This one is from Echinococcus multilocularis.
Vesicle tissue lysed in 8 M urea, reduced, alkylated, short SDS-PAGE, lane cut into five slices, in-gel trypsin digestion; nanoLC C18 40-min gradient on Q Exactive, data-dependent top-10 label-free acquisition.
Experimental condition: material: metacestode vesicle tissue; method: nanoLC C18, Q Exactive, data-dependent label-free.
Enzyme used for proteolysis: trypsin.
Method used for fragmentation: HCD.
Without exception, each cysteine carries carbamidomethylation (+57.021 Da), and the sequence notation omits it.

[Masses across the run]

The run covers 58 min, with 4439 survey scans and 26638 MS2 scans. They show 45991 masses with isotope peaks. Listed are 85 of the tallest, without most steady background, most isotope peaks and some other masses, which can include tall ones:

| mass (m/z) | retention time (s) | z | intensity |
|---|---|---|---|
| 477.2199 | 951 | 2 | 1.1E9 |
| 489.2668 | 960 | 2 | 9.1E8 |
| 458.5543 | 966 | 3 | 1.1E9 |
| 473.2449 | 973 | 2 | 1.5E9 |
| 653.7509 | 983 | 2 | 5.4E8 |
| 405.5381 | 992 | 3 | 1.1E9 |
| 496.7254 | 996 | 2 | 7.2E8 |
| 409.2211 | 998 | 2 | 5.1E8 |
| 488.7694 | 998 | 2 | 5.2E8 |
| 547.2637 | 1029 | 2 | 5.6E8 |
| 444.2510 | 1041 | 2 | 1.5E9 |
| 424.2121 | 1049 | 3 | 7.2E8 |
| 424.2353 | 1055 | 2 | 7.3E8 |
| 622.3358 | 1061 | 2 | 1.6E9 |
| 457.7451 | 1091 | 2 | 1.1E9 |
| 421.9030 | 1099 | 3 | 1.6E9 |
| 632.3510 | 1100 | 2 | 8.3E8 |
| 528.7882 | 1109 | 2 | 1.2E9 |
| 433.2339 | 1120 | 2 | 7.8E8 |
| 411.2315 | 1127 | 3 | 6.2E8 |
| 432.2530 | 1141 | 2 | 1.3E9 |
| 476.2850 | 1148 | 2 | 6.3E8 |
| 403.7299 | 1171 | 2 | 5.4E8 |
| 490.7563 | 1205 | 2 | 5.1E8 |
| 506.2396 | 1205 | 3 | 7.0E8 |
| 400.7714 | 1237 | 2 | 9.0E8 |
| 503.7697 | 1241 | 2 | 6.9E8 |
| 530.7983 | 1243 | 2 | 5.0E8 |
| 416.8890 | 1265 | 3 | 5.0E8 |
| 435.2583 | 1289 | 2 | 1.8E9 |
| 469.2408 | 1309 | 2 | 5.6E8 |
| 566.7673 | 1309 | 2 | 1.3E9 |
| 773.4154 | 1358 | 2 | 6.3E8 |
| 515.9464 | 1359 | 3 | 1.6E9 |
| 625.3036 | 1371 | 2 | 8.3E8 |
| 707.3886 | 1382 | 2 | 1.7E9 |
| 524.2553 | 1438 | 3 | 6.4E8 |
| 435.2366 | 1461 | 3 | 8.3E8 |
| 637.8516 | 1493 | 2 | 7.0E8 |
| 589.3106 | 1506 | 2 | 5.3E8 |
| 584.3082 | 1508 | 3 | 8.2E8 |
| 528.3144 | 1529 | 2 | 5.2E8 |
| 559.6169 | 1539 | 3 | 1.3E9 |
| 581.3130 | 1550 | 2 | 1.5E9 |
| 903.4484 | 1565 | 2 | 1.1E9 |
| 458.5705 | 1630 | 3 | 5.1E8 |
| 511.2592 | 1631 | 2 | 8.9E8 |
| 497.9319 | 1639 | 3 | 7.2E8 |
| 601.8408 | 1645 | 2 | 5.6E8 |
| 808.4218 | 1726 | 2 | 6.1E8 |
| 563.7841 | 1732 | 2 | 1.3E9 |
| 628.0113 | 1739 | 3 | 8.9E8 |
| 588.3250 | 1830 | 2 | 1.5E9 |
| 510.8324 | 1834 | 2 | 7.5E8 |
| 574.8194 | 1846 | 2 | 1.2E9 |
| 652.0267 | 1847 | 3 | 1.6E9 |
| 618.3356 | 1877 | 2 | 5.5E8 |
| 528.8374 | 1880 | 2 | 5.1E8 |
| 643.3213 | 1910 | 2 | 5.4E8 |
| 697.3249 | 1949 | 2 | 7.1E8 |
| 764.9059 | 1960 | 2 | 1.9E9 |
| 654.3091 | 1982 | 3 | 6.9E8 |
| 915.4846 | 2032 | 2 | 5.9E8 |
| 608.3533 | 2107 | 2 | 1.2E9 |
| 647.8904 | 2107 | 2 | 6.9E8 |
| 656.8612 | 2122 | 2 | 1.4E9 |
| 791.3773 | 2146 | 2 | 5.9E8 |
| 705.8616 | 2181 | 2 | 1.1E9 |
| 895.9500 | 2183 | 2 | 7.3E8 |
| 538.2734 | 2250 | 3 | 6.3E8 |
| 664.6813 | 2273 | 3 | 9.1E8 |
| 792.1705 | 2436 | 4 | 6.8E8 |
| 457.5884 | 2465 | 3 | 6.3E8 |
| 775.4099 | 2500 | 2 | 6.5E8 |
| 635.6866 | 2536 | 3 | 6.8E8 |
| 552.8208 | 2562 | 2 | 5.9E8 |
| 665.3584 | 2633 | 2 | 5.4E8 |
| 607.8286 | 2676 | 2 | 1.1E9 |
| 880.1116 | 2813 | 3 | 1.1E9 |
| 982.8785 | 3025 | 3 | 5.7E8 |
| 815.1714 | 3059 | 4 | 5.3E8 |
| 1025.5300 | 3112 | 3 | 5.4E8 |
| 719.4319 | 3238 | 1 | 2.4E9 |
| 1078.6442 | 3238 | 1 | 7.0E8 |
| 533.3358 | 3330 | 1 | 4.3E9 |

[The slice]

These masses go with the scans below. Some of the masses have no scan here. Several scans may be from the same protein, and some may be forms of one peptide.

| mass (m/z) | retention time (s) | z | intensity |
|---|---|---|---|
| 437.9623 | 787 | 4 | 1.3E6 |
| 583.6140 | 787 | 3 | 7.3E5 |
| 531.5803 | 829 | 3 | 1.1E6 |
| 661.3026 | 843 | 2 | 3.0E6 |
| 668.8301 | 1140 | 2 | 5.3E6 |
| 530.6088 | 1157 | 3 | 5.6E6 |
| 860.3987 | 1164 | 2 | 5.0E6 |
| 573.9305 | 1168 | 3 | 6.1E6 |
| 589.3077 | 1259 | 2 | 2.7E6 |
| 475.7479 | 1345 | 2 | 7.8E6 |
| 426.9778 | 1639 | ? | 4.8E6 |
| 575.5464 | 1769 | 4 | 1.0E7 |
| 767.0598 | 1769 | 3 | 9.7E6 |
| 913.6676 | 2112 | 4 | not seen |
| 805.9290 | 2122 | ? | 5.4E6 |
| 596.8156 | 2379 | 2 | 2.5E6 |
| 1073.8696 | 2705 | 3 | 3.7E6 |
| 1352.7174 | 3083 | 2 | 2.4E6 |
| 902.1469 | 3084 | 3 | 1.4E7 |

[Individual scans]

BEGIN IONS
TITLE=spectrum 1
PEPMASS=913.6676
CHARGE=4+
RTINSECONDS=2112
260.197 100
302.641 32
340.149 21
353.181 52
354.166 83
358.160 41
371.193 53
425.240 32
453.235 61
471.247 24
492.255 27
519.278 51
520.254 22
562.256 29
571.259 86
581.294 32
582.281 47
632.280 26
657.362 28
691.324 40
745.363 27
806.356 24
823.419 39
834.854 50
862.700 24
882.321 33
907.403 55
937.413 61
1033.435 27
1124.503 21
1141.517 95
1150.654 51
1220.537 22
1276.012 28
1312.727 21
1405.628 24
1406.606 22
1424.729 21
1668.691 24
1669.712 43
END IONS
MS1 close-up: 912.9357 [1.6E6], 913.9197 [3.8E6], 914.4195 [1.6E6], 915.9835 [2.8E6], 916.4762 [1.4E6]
Peak annotations: 260.197 = y2 +LK, 519.278 = y5 +SGD, 691.324 = y7 +GD, 806.356 = y8 +D, 907.403 = y9 +T, 1141.517 = y11 +PH, 571.259 = y11(2+), 1668.691 = y16, 834.854 = y16(2+), 1033.435 = y19(2+) +YSF, 1405.628 = y27(2+), 937.413 = y27(3+), 371.193 = b3 +QIE, 562.256 = y11-H2O(2+), 353.181 = b3-H2O, 354.166 = b3-NH3, 453.235 = b4-NH3, 581.294 = b5-H2O, 582.281 = b5-NH3, 823.419 = b7-H2O, 340.149 = internal EVE-H2O, 358.160 = internal EVE, 471.247 = internal IEVE, 520.254 = internal PDGHI
Peptide candidates:
1) QIEVEIEPGAPDGHIYSFPDEGEPHTDGDSGDLK with an M+1 precursor [probable, 90%]
Source protein: Dnaj protein subfamily b 1 (EmuJ_000256000, A0A087W2H1)

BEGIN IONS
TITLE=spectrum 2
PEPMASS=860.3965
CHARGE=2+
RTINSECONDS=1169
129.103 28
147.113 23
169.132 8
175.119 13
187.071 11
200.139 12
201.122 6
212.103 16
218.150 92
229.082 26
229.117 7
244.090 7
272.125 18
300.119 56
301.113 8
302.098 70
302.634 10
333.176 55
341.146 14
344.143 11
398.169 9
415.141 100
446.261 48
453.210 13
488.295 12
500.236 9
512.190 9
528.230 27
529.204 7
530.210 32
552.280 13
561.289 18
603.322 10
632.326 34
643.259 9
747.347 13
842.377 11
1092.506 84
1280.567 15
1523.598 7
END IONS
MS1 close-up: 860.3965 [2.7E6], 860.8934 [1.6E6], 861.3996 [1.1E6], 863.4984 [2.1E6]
Peak annotations: 175.119 = y1 +R, 488.295 = y4 +NAK, 603.322 = y5 +D, 1092.506 = y9, 1280.567 = y11 +GM, 169.132 = a2
Peptide candidates:
1) VPNEGMPNYDDNAKR [probable, 90%]
Source protein: Dnaj protein subfamily b 1 (EmuJ_000256000, A0A087W2H1)

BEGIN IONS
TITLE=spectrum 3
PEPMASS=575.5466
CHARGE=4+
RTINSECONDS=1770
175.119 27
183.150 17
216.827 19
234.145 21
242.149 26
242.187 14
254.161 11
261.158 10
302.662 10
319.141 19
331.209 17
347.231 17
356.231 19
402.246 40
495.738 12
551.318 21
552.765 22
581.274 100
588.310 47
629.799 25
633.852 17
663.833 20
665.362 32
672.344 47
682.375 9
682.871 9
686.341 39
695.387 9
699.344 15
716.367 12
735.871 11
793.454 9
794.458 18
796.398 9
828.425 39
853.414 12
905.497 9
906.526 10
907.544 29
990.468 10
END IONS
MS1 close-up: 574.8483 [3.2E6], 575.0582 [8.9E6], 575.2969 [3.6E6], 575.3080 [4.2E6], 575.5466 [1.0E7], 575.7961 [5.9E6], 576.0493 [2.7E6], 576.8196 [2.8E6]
Peak annotations: 234.145 = y2 +SK, 347.231 = y3 +L, 551.318 = y5 +GF, 665.362 = y6 +N, 828.425 = y7 +Y, 254.161 = b2 +RP, 796.398 = b7, 853.414 = b8 +G, 990.468 = b9 +H, 495.738 = b9(2+), 552.765 = b10(2+) +N, 581.274 = b11(2+) +G, 629.799 = b12(2+) +P, 686.341 = b13(2+) +I, 735.871 = b14(2+) +V, 261.158 = internal FL, 319.141 = internal NGF
Peptide candidates:
1) RPEGLNEGHNGPIVYNGFLSK with an M+1 precursor [confident, 99%]
Source protein: Dnaj protein subfamily b 1 (EmuJ_000256000, A0A087W2H1)

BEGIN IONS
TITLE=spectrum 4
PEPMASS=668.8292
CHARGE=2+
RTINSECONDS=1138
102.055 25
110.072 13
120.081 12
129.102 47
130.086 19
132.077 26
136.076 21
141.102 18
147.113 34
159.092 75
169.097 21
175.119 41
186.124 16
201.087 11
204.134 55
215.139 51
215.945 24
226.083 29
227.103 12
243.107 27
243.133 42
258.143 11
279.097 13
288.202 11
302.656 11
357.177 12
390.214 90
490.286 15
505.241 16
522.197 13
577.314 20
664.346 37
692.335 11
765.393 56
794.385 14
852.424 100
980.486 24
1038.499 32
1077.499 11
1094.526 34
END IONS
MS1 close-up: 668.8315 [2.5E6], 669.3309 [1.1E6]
Peak annotations: 175.119 = y1 +R, 288.202 = y2 +I, 490.286 = y4 +AM, 577.314 = y5 +S, 664.346 = y6 +S, 765.393 = y7 +T, 852.424 = y8 +S, 980.486 = y9 +Q, 1094.526 = y10 +N, 243.133 = b2 +LE, 357.177 = b3 +N, 1077.499 = y10-NH3, 215.139 = a2, 102.055 = imm. E
Peptide candidates:
1) LENQSTSSAMIR [confident, 99%]
Source protein: Splicing factor 3a subunit 2 (EmuJ_000414400, A0A068Y433)

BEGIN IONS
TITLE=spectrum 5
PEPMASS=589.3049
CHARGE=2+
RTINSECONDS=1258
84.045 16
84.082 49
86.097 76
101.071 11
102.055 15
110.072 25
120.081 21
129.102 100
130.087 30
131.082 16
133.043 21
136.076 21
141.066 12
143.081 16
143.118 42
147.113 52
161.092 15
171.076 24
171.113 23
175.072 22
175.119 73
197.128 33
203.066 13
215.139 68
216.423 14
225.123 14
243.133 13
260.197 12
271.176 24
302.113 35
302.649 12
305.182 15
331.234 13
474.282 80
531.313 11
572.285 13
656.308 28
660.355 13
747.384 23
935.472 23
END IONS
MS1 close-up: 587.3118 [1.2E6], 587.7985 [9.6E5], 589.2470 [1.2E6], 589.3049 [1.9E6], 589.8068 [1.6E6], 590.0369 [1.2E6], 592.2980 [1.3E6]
Peak annotations: 147.113 = y1 +K, 260.197 = y2 +I, 331.234 = y3 +A, 531.313 = y5 +AE, 660.355 = y6 +E, 747.384 = y7 +S, 935.472 = y9 +ST, 243.133 = b2 +EL, 129.102 = y1-H2O, 130.087 = y1-NH3, 225.123 = b2-H2O, 102.055 = a1, 215.139 = a2, 84.045 = imm. E-H2O, 84.082 = imm. K-NH3, 86.097 = imm. L/I
Peptide candidates:
1) ELSTSEAEAIK [probable, 90%]
Source protein: Dnaj protein subfamily b 1 (EmuJ_000256000, A0A087W2H1)

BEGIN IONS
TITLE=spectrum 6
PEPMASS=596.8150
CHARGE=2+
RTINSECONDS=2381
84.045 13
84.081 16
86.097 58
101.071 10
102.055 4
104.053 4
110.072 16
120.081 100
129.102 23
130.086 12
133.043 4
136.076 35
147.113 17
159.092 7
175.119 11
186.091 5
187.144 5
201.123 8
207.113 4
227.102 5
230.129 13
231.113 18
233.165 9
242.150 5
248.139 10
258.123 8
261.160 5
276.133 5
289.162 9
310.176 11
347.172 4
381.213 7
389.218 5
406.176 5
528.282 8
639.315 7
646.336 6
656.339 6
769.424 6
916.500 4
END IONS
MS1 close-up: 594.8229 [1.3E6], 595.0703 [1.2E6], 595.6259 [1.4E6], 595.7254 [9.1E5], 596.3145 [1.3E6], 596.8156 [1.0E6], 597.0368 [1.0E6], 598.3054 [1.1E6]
Peak annotations: 147.113 = y1 +K, 310.176 = y2 +Y, 381.213 = y3 +A, 528.282 = y4 +F, 656.339 = y5 +Q, 769.424 = y6 +L, 916.500 = y7 +F, 276.133 = b2 +QF, 129.102 = y1-H2O, 130.086 = y1-NH3, 639.315 = y5-NH3, 258.123 = b2-H2O, 406.176 = b3-NH3, 646.336 = b5-H2O, 101.071 = a1, 248.139 = a2, 233.165 = internal FL-CO, 242.150 = internal LQ, 261.160 = internal FL, 347.172 = internal QFA, 389.218 = internal FLQ, 84.045 = imm. Q-NH3, 84.081 = imm. K-NH3, 86.097 = imm. L/I, 120.081 = imm. F, 136.076 = imm. Y
Peptide candidates:
1) QFFLQFAYK with an M+1 precursor [confident, 99%]
Source protein: Splicing factor 3a subunit 2 (EmuJ_000414400, A0A068Y433)

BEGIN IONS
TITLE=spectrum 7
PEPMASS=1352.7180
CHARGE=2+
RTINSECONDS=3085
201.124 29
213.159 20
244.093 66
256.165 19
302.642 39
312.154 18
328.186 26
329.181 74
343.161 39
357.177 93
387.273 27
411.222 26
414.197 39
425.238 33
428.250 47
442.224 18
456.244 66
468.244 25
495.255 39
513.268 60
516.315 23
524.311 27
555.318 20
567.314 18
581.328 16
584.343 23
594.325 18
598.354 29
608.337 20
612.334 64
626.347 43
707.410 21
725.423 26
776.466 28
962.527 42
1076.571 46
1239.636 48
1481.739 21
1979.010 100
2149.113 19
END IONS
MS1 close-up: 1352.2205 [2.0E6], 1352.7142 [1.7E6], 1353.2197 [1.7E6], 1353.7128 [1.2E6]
Peak annotations: 387.273 = y3 +IVR, 516.315 = y4 +E, 776.466 = y6 +FI, 962.527 = y8 +GE, 1076.571 = y9 +N, 1239.636 = y10 +Y, 1979.010 = y17, 2149.113 = y19 +GL, 244.093 = b3 +GAD, 357.177 = b4 +I, 456.244 = b5 +V, 555.318 = b6 +V, 612.334 = b7 +G, 725.423 = b8 +L, 594.325 = b7-H2O, 707.410 = b8-H2O, 329.181 = a4, 428.250 = a5, 584.343 = a7, 201.124 = internal SL, 213.159 = internal IV, 256.165 = internal VVG, 328.186 = internal DIV
Peptide candidates:
1) GADIVVGLPASLEELYNGEFIEIVR with an M+1 precursor [confident, 99%]
Source protein: Dnaj protein subfamily b 1 (EmuJ_000256000, A0A087W2H1)

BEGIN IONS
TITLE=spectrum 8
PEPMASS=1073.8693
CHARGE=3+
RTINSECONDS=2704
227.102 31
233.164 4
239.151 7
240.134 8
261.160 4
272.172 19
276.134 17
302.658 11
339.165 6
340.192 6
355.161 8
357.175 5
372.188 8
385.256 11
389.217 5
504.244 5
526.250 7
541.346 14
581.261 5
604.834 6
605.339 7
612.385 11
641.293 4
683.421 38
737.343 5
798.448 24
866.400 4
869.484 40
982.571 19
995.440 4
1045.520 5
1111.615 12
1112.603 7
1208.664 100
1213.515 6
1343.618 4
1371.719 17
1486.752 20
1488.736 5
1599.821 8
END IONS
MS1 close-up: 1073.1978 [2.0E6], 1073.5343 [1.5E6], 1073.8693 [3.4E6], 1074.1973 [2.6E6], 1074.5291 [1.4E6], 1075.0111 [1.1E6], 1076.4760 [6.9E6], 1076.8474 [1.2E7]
Peak annotations: 272.172 = y2 +PR, 385.256 = y3 +I, 541.346 = y5 +GV, 612.385 = y6 +A, 683.421 = y7 +A, 798.448 = y8 +D, 869.484 = y9 +A, 982.571 = y10 +I, 1111.615 = y11 +E, 1208.664 = y12 +P, 604.834 = y12(2+), 1371.719 = y13 +Y, 1486.752 = y14 +D, 372.188 = b3 +QKD, 1343.618 = b12, 239.151 = b2-H2O, 240.134 = b2-NH3, 355.161 = b3-NH3, 581.261 = b5-NH3, 866.400 = b8-H2O, 995.440 = b9-NH3, 1213.515 = b11-NH3, 737.343 = b13-NH3(2+), 227.102 = internal PE, 233.164 = internal LF-CO, 261.160 = internal LF, 276.134 = internal FQ, 357.175 = internal QID, 389.217 = internal LFQ, 504.244 = internal FQID, 526.250 = internal PEIAD, 641.293 = internal PETGQQ, 605.339 = y12(2+) isotope
Peptide candidates:
1) QKDPETGQQSMLFQIDYPEIADAAGVIPR with an M+2 precursor [confident, 99%]
Source protein: Splicing factor 3a subunit 2 (EmuJ_000414400, A0A068Y433)

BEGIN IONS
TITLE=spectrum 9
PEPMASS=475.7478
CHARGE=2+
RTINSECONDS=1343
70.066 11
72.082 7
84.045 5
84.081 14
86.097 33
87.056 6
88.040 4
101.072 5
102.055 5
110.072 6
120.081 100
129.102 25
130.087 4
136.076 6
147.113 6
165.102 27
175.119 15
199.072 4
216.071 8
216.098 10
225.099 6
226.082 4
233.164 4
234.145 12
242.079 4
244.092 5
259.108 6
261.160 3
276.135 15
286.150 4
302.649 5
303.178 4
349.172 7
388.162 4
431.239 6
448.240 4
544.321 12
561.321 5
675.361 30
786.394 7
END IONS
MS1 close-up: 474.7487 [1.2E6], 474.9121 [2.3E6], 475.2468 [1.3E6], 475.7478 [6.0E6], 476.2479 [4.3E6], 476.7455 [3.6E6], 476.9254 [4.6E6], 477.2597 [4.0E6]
Peak annotations: 175.119 = y1 +R, 303.178 = y2 +Q, 431.239 = y3 +Q, 544.321 = y4 +L, 675.361 = y5 +M, 276.135 = b2 +FQ, 286.150 = y2-NH3, 786.394 = y6-NH3, 259.108 = b2-NH3, 84.045 = imm. Q-NH3, 86.097 = imm. L/I, 101.072 = imm. Q, 120.081 = imm. F
Peptide candidates:
1) FQMLQQR [confident, 99%]
Source protein: Dnaj protein subfamily b 1 (EmuJ_000256000, A0A087W2H1)

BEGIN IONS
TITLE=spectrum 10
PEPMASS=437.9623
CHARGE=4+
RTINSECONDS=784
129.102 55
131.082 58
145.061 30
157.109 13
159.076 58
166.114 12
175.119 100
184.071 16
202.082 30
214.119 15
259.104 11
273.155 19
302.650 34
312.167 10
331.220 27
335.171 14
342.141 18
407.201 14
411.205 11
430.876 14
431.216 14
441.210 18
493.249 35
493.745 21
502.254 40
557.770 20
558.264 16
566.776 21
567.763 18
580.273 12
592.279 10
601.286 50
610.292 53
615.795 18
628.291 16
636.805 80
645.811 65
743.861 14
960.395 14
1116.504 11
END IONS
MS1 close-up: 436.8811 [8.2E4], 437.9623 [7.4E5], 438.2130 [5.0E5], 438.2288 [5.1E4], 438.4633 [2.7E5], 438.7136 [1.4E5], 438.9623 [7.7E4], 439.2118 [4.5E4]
Peak annotations: 175.119 = y1 +R, 331.220 = y2 +R, 166.114 = y2(2+), 502.254 = y8(2+), 335.171 = y8(3+), 566.776 = y9(2+) +E, 610.292 = y10(2+) +S, 407.201 = y10(3+), 645.811 = y11(2+) +A, 430.876 = y11(3+), 159.076 = b2 +TG, 157.109 = y1-H2O, 493.249 = y8-H2O(2+), 493.745 = y8-NH3(2+), 557.770 = y9-H2O(2+), 558.264 = y9-NH3(2+), 601.286 = y10-H2O(2+), 636.805 = y11-H2O(2+), 342.141 = b5-H2O, 441.210 = b6-H2O, 131.082 = a2, 145.061 = internal GS, 184.071 = internal GSG-H2O, 202.082 = internal GSG, 214.119 = internal GGV, 259.104 = internal GSGG
Peptide candidates:
1) TGSGGVASESEANRDRR [probable, 90%]
Source protein: Splicing factor 3a subunit 2 (EmuJ_000414400, A0A068Y433)

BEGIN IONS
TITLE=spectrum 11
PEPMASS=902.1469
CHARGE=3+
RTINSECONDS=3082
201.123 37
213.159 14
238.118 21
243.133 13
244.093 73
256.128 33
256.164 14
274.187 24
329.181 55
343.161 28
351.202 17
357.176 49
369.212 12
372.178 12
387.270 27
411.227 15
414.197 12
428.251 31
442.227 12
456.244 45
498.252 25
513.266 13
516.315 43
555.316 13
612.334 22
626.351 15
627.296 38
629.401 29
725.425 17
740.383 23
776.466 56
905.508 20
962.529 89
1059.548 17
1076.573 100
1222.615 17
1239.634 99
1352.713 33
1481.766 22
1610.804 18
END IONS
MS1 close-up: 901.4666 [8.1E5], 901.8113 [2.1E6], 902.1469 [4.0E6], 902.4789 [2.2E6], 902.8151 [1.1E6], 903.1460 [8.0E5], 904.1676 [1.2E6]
Peak annotations: 274.187 = y2 +VR, 387.270 = y3 +I, 516.315 = y4 +E, 629.401 = y5 +I, 776.466 = y6 +F, 905.508 = y7 +E, 962.529 = y8 +G, 1076.573 = y9 +N, 1239.634 = y10 +Y, 1352.713 = y11 +L, 1481.766 = y12 +E, 1610.804 = y13 +E, 244.093 = b3 +GAD, 357.176 = b4 +I, 456.244 = b5 +V, 555.316 = b6 +V, 612.334 = b7 +G, 725.425 = b8 +L, 1059.548 = y9-NH3, 1222.615 = y10-NH3, 329.181 = a4, 428.251 = a5, 201.123 = internal SL, 213.159 = internal IV, 238.118 = internal PAS-H2O, 243.133 = internal LE, 256.128 = internal PAS, 256.164 = internal VVG, 369.212 = internal LPAS, 372.178 = internal LEE, 498.252 = internal PASLE, 627.296 = internal PASLEE
Peptide candidates:
1) GADIVVGLPASLEELYNGEFIEIVR with an M+1 precursor [confident, 99%]
Source protein: Dnaj protein subfamily b 1 (EmuJ_000256000, A0A087W2H1)

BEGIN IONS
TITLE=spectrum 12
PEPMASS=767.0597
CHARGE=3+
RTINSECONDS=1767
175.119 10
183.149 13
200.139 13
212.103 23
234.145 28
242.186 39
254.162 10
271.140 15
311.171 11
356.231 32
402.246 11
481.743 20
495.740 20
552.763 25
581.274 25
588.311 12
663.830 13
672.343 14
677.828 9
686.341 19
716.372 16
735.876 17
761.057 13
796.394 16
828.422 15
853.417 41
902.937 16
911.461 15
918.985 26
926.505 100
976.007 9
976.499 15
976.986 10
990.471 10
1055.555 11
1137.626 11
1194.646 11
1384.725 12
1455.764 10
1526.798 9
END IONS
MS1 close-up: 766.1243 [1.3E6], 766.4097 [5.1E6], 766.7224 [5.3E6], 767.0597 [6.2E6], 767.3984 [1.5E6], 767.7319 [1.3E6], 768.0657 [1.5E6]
Peak annotations: 234.145 = y2 +SK, 828.422 = y7, 1137.626 = y10 +PIV, 1194.646 = y11 +G, 254.162 = b2 +RP, 796.394 = b7, 853.417 = b8 +G, 990.471 = b9 +H, 495.740 = b9(2+), 552.763 = b10(2+) +N, 581.274 = b11(2+) +G, 686.341 = b13(2+) +PI, 735.876 = b14(2+) +V, 902.937 = b17(2+) +YNG, 212.103 = b4-NH3(2+), 677.828 = b13-NH3(2+), 761.057 = prec-NH3(3+)
Peptide candidates:
1) RPEGLNEGHNGPIVYNGFLSK with an M+1 precursor [confident, 99%]
Source protein: Dnaj protein subfamily b 1 (EmuJ_000256000, A0A087W2H1)

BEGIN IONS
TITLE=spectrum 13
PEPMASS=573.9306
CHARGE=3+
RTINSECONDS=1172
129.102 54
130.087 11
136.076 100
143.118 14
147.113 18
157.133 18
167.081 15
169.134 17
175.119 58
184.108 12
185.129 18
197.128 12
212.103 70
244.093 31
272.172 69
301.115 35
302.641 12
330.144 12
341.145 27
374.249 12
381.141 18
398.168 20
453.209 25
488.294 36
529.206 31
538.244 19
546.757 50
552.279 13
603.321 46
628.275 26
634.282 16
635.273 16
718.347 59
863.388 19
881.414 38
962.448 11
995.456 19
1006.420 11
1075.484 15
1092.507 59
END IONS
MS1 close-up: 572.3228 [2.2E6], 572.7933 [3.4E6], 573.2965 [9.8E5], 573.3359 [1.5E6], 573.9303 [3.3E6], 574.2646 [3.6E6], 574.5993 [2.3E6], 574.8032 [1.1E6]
The same neutral mass as scan 2, at another charge and at about the same time. Shared peaks include scan 2's y1, y4, y5 and y9.
Peak annotations: 175.119 = y1 +R, 374.249 = y3 +AK, 488.294 = y4 +N, 603.321 = y5 +D, 718.347 = y6 +D, 881.414 = y7 +Y, 995.456 = y8 +N, 1092.507 = y9 +P, 546.757 = y9(2+), 197.128 = b2 +VP, 628.275 = b6, 1075.484 = y9-NH3, 538.244 = y9-NH3(2+), 169.134 = a2, 184.108 = internal PN-CO, 212.103 = internal PN, 244.093 = internal NE, 301.115 = internal NEG, 341.145 = internal PNE, 398.168 = internal PNEG, 529.206 = internal PNEGM, 136.076 = imm. Y
Peptide candidates:
1) VPNEGMPNYDDNAKR [confident, 99%]
Source protein: Dnaj protein subfamily b 1 (EmuJ_000256000, A0A087W2H1)

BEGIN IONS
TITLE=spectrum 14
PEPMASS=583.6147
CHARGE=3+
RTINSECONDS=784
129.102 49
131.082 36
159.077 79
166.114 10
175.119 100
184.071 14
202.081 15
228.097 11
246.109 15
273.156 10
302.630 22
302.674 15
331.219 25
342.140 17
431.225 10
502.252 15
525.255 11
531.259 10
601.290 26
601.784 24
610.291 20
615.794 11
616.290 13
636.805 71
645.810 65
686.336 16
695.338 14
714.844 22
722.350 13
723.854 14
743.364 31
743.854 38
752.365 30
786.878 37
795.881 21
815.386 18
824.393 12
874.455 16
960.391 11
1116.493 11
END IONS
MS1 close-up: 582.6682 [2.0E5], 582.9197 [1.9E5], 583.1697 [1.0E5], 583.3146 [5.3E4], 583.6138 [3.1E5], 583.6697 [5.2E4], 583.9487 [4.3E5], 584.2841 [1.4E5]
The same neutral mass as scan 10, at another charge and at about the same time. Shared peaks include that scan's b2, y1, y2, y2(2+), y8(2+), y10(2+) and y11(2+).
Peak annotations: 175.119 = y1 +R, 331.219 = y2 +R, 166.114 = y2(2+), 502.252 = y8(2+), 610.291 = y10(2+) +SE, 645.810 = y11(2+) +A, 695.338 = y12(2+) +V, 723.854 = y13(2+) +G, 752.365 = y14(2+) +G, 795.881 = y15(2+) +S, 824.393 = y16(2+) +G, 159.077 = b2 +TG, 246.109 = b3 +S, 601.290 = y10-H2O(2+), 601.784 = y10-NH3(2+), 636.805 = y11-H2O(2+), 686.336 = y12-H2O(2+), 714.844 = y13-H2O(2+), 743.364 = y14-H2O(2+), 743.854 = y14-NH3(2+), 786.878 = y15-H2O(2+), 815.386 = y16-H2O(2+), 228.097 = b3-H2O, 342.140 = b5-H2O, 131.082 = a2, 184.071 = internal GSG-H2O, 202.081 = internal GSG
Peptide candidates:
1) TGSGGVASESEANRDRR [confident, 99%]
Source protein: Splicing factor 3a subunit 2 (EmuJ_000414400, A0A068Y433)

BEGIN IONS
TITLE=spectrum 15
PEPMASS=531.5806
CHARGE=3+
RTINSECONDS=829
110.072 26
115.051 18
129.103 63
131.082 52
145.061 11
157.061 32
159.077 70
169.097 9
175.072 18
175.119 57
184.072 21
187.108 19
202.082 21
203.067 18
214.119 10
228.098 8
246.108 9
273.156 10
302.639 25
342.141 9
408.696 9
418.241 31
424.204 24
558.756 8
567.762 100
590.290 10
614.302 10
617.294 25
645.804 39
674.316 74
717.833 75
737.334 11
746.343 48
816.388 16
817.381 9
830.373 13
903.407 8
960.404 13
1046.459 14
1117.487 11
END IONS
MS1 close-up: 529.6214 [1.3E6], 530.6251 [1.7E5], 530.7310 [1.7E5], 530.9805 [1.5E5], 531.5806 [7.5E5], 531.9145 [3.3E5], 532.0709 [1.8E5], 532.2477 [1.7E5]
Against scan 10, this peptide measures about 156.10 Da lighter. The peaks in common include that scan's b2 and y1. Moved by the same mass, divided by the ion's charge: that scan's y8(2+) to 424.204 (y7(2+) here), y11(2+) to 567.762 (y10(2+) here).
Peak annotations: 175.119 = y1 +R, 424.204 = y7(2+), 567.762 = y10(2+) +ASE, 645.804 = y12(2+) +GV, 674.316 = y13(2+) +G, 717.833 = y14(2+) +S, 159.077 = b2 +TG, 246.108 = b3 +S, 617.294 = b8, 614.302 = y5-NH3, 830.373 = y7-NH3, 1046.459 = y9-NH3, 1117.487 = y10-NH3, 558.756 = y10-H2O(2+), 737.334 = y15-H2O(2+), 228.098 = b3-H2O, 342.141 = b5-H2O, 131.082 = a2, 115.051 = internal GG, 145.061 = internal GS, 184.072 = internal GSG-H2O, 202.082 = internal GSG, 214.119 = internal GGV
Peptide candidates:
1) TGSGGVASESEANRDR [probable, 90%]
Source protein: Splicing factor 3a subunit 2 (EmuJ_000414400, A0A068Y433)

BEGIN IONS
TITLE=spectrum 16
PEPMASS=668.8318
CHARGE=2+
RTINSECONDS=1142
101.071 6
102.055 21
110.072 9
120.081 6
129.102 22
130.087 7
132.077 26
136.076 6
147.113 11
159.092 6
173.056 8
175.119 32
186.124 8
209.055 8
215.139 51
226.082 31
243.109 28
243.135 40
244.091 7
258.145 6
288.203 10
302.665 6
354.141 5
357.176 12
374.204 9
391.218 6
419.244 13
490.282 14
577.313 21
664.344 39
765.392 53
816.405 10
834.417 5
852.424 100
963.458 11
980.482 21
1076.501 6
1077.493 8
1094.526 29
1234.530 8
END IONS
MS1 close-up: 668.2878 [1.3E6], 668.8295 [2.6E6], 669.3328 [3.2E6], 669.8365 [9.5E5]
Same precursor as scan 4 and at about the same time. The peaks in common include that scan's y2, y4, y5, y6, y7, y8, y9 and y10.
Peak annotations: 175.119 = y1 +R, 288.203 = y2 +I, 419.244 = y3 +M, 490.282 = y4 +A, 577.313 = y5 +S, 664.344 = y6 +S, 765.392 = y7 +T, 852.424 = y8 +S, 980.482 = y9 +Q, 1094.526 = y10 +N, 243.135 = b2 +LE, 357.176 = b3 +N, 834.417 = y8-H2O, 963.458 = y9-NH3, 1077.493 = y10-NH3, 215.139 = a2, 226.082 = internal EN-H2O, 243.109 = internal NQ, 244.091 = internal EN, 101.071 = imm. Q, 102.055 = imm. E
Peptide candidates:
1) LENQSTSSAMIR [confident, 99%]
Source protein: Splicing factor 3a subunit 2 (EmuJ_000414400, A0A068Y433)

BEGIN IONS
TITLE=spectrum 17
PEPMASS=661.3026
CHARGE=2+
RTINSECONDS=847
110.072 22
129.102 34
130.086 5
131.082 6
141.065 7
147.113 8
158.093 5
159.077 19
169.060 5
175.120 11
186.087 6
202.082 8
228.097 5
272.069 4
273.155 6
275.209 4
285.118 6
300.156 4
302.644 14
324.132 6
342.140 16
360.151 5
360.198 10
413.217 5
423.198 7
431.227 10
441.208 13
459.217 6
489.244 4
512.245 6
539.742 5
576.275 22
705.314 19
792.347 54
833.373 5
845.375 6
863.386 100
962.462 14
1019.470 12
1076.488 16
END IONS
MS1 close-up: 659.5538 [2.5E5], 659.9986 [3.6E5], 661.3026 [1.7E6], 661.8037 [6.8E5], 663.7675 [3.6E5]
Peak annotations: 175.120 = y1 +R, 360.198 = y3 +AN, 489.244 = y4 +E, 576.275 = y5 +S, 705.314 = y6 +E, 792.347 = y7 +S, 863.386 = y8 +A, 962.462 = y9 +V, 1019.470 = y10 +G, 1076.488 = y11 +G, 159.077 = b2 +TG, 360.151 = b5 +SGG, 459.217 = b6 +V, 833.373 = b10, 158.093 = y1-NH3, 845.375 = y8-H2O, 423.198 = y8-H2O(2+), 141.065 = b2-H2O, 228.097 = b3-H2O, 285.118 = b4-H2O, 342.140 = b5-H2O, 441.208 = b6-H2O, 512.245 = b7-H2O, 131.082 = a2, 431.227 = a6, 186.087 = internal AN, 202.082 = internal GSG
Peptide candidates:
1) TGSGGVASESEANR [confident, 99%]
Source protein: Splicing factor 3a subunit 2 (EmuJ_000414400, A0A068Y433)

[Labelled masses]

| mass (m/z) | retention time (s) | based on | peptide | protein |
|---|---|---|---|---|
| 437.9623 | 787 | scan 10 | TGSGGVASESEANRDRR | Splicing factor 3a subunit 2 (A0A068Y433) |
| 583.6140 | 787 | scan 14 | TGSGGVASESEANRDRR | Splicing factor 3a subunit 2 (A0A068Y433) |
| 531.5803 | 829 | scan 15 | TGSGGVASESEANRDR | Splicing factor 3a subunit 2 (A0A068Y433) |
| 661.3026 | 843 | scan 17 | TGSGGVASESEANR | Splicing factor 3a subunit 2 (A0A068Y433) |
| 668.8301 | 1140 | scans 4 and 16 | LENQSTSSAMIR | Splicing factor 3a subunit 2 (A0A068Y433) |
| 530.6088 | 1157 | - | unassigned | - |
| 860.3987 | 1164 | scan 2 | VPNEGMPNYDDNAKR | Dnaj protein subfamily b 1 (A0A087W2H1) |
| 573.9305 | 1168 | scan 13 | VPNEGMPNYDDNAKR | Dnaj protein subfamily b 1 (A0A087W2H1) |
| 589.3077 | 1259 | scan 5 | ELSTSEAEAIK | Dnaj protein subfamily b 1 (A0A087W2H1) |
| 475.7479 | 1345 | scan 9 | FQMLQQR | Dnaj protein subfamily b 1 (A0A087W2H1) |
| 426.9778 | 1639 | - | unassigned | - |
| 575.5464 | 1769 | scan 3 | RPEGLNEGHNGPIVYNGFLSK with an M+1 precursor | Dnaj protein subfamily b 1 (A0A087W2H1) |
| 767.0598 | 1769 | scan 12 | RPEGLNEGHNGPIVYNGFLSK with an M+1 precursor | Dnaj protein subfamily b 1 (A0A087W2H1) |
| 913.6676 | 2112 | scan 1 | QIEVEIEPGAPDGHIYSFPDEGEPHTDGDSGDLK with an M+1 precursor | Dnaj protein subfamily b 1 (A0A087W2H1) |
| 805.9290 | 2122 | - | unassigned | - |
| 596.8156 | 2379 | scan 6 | QFFLQFAYK with an M+1 precursor | Splicing factor 3a subunit 2 (A0A068Y433) |
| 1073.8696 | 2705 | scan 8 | QKDPETGQQSMLFQIDYPEIADAAGVIPR with an M+2 precursor | Splicing factor 3a subunit 2 (A0A068Y433) |
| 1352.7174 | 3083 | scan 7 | GADIVVGLPASLEELYNGEFIEIVR with an M+1 precursor | Dnaj protein subfamily b 1 (A0A087W2H1) |
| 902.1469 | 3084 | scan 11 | GADIVVGLPASLEELYNGEFIEIVR with an M+1 precursor | Dnaj protein subfamily b 1 (A0A087W2H1) |

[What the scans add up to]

- Scans 1, 2, 3, 5, 7, 9, 11, 12 and 13: 6 peptides of Dnaj protein subfamily b 1 (EmuJ_000256000, A0A087W2H1). These scans cover residues 126-150, 180-186, 202-235, 296-310, 326-336 and 358-378 of its 390 residues.
- Scans 4, 6, 8, 10, 14, 15, 16 and 17: 6 peptides of Splicing factor 3a subunit 2 (EmuJ_000414400, A0A068Y433). These scans cover residues 11-27, 122-150 and 207-227 of its 340 residues.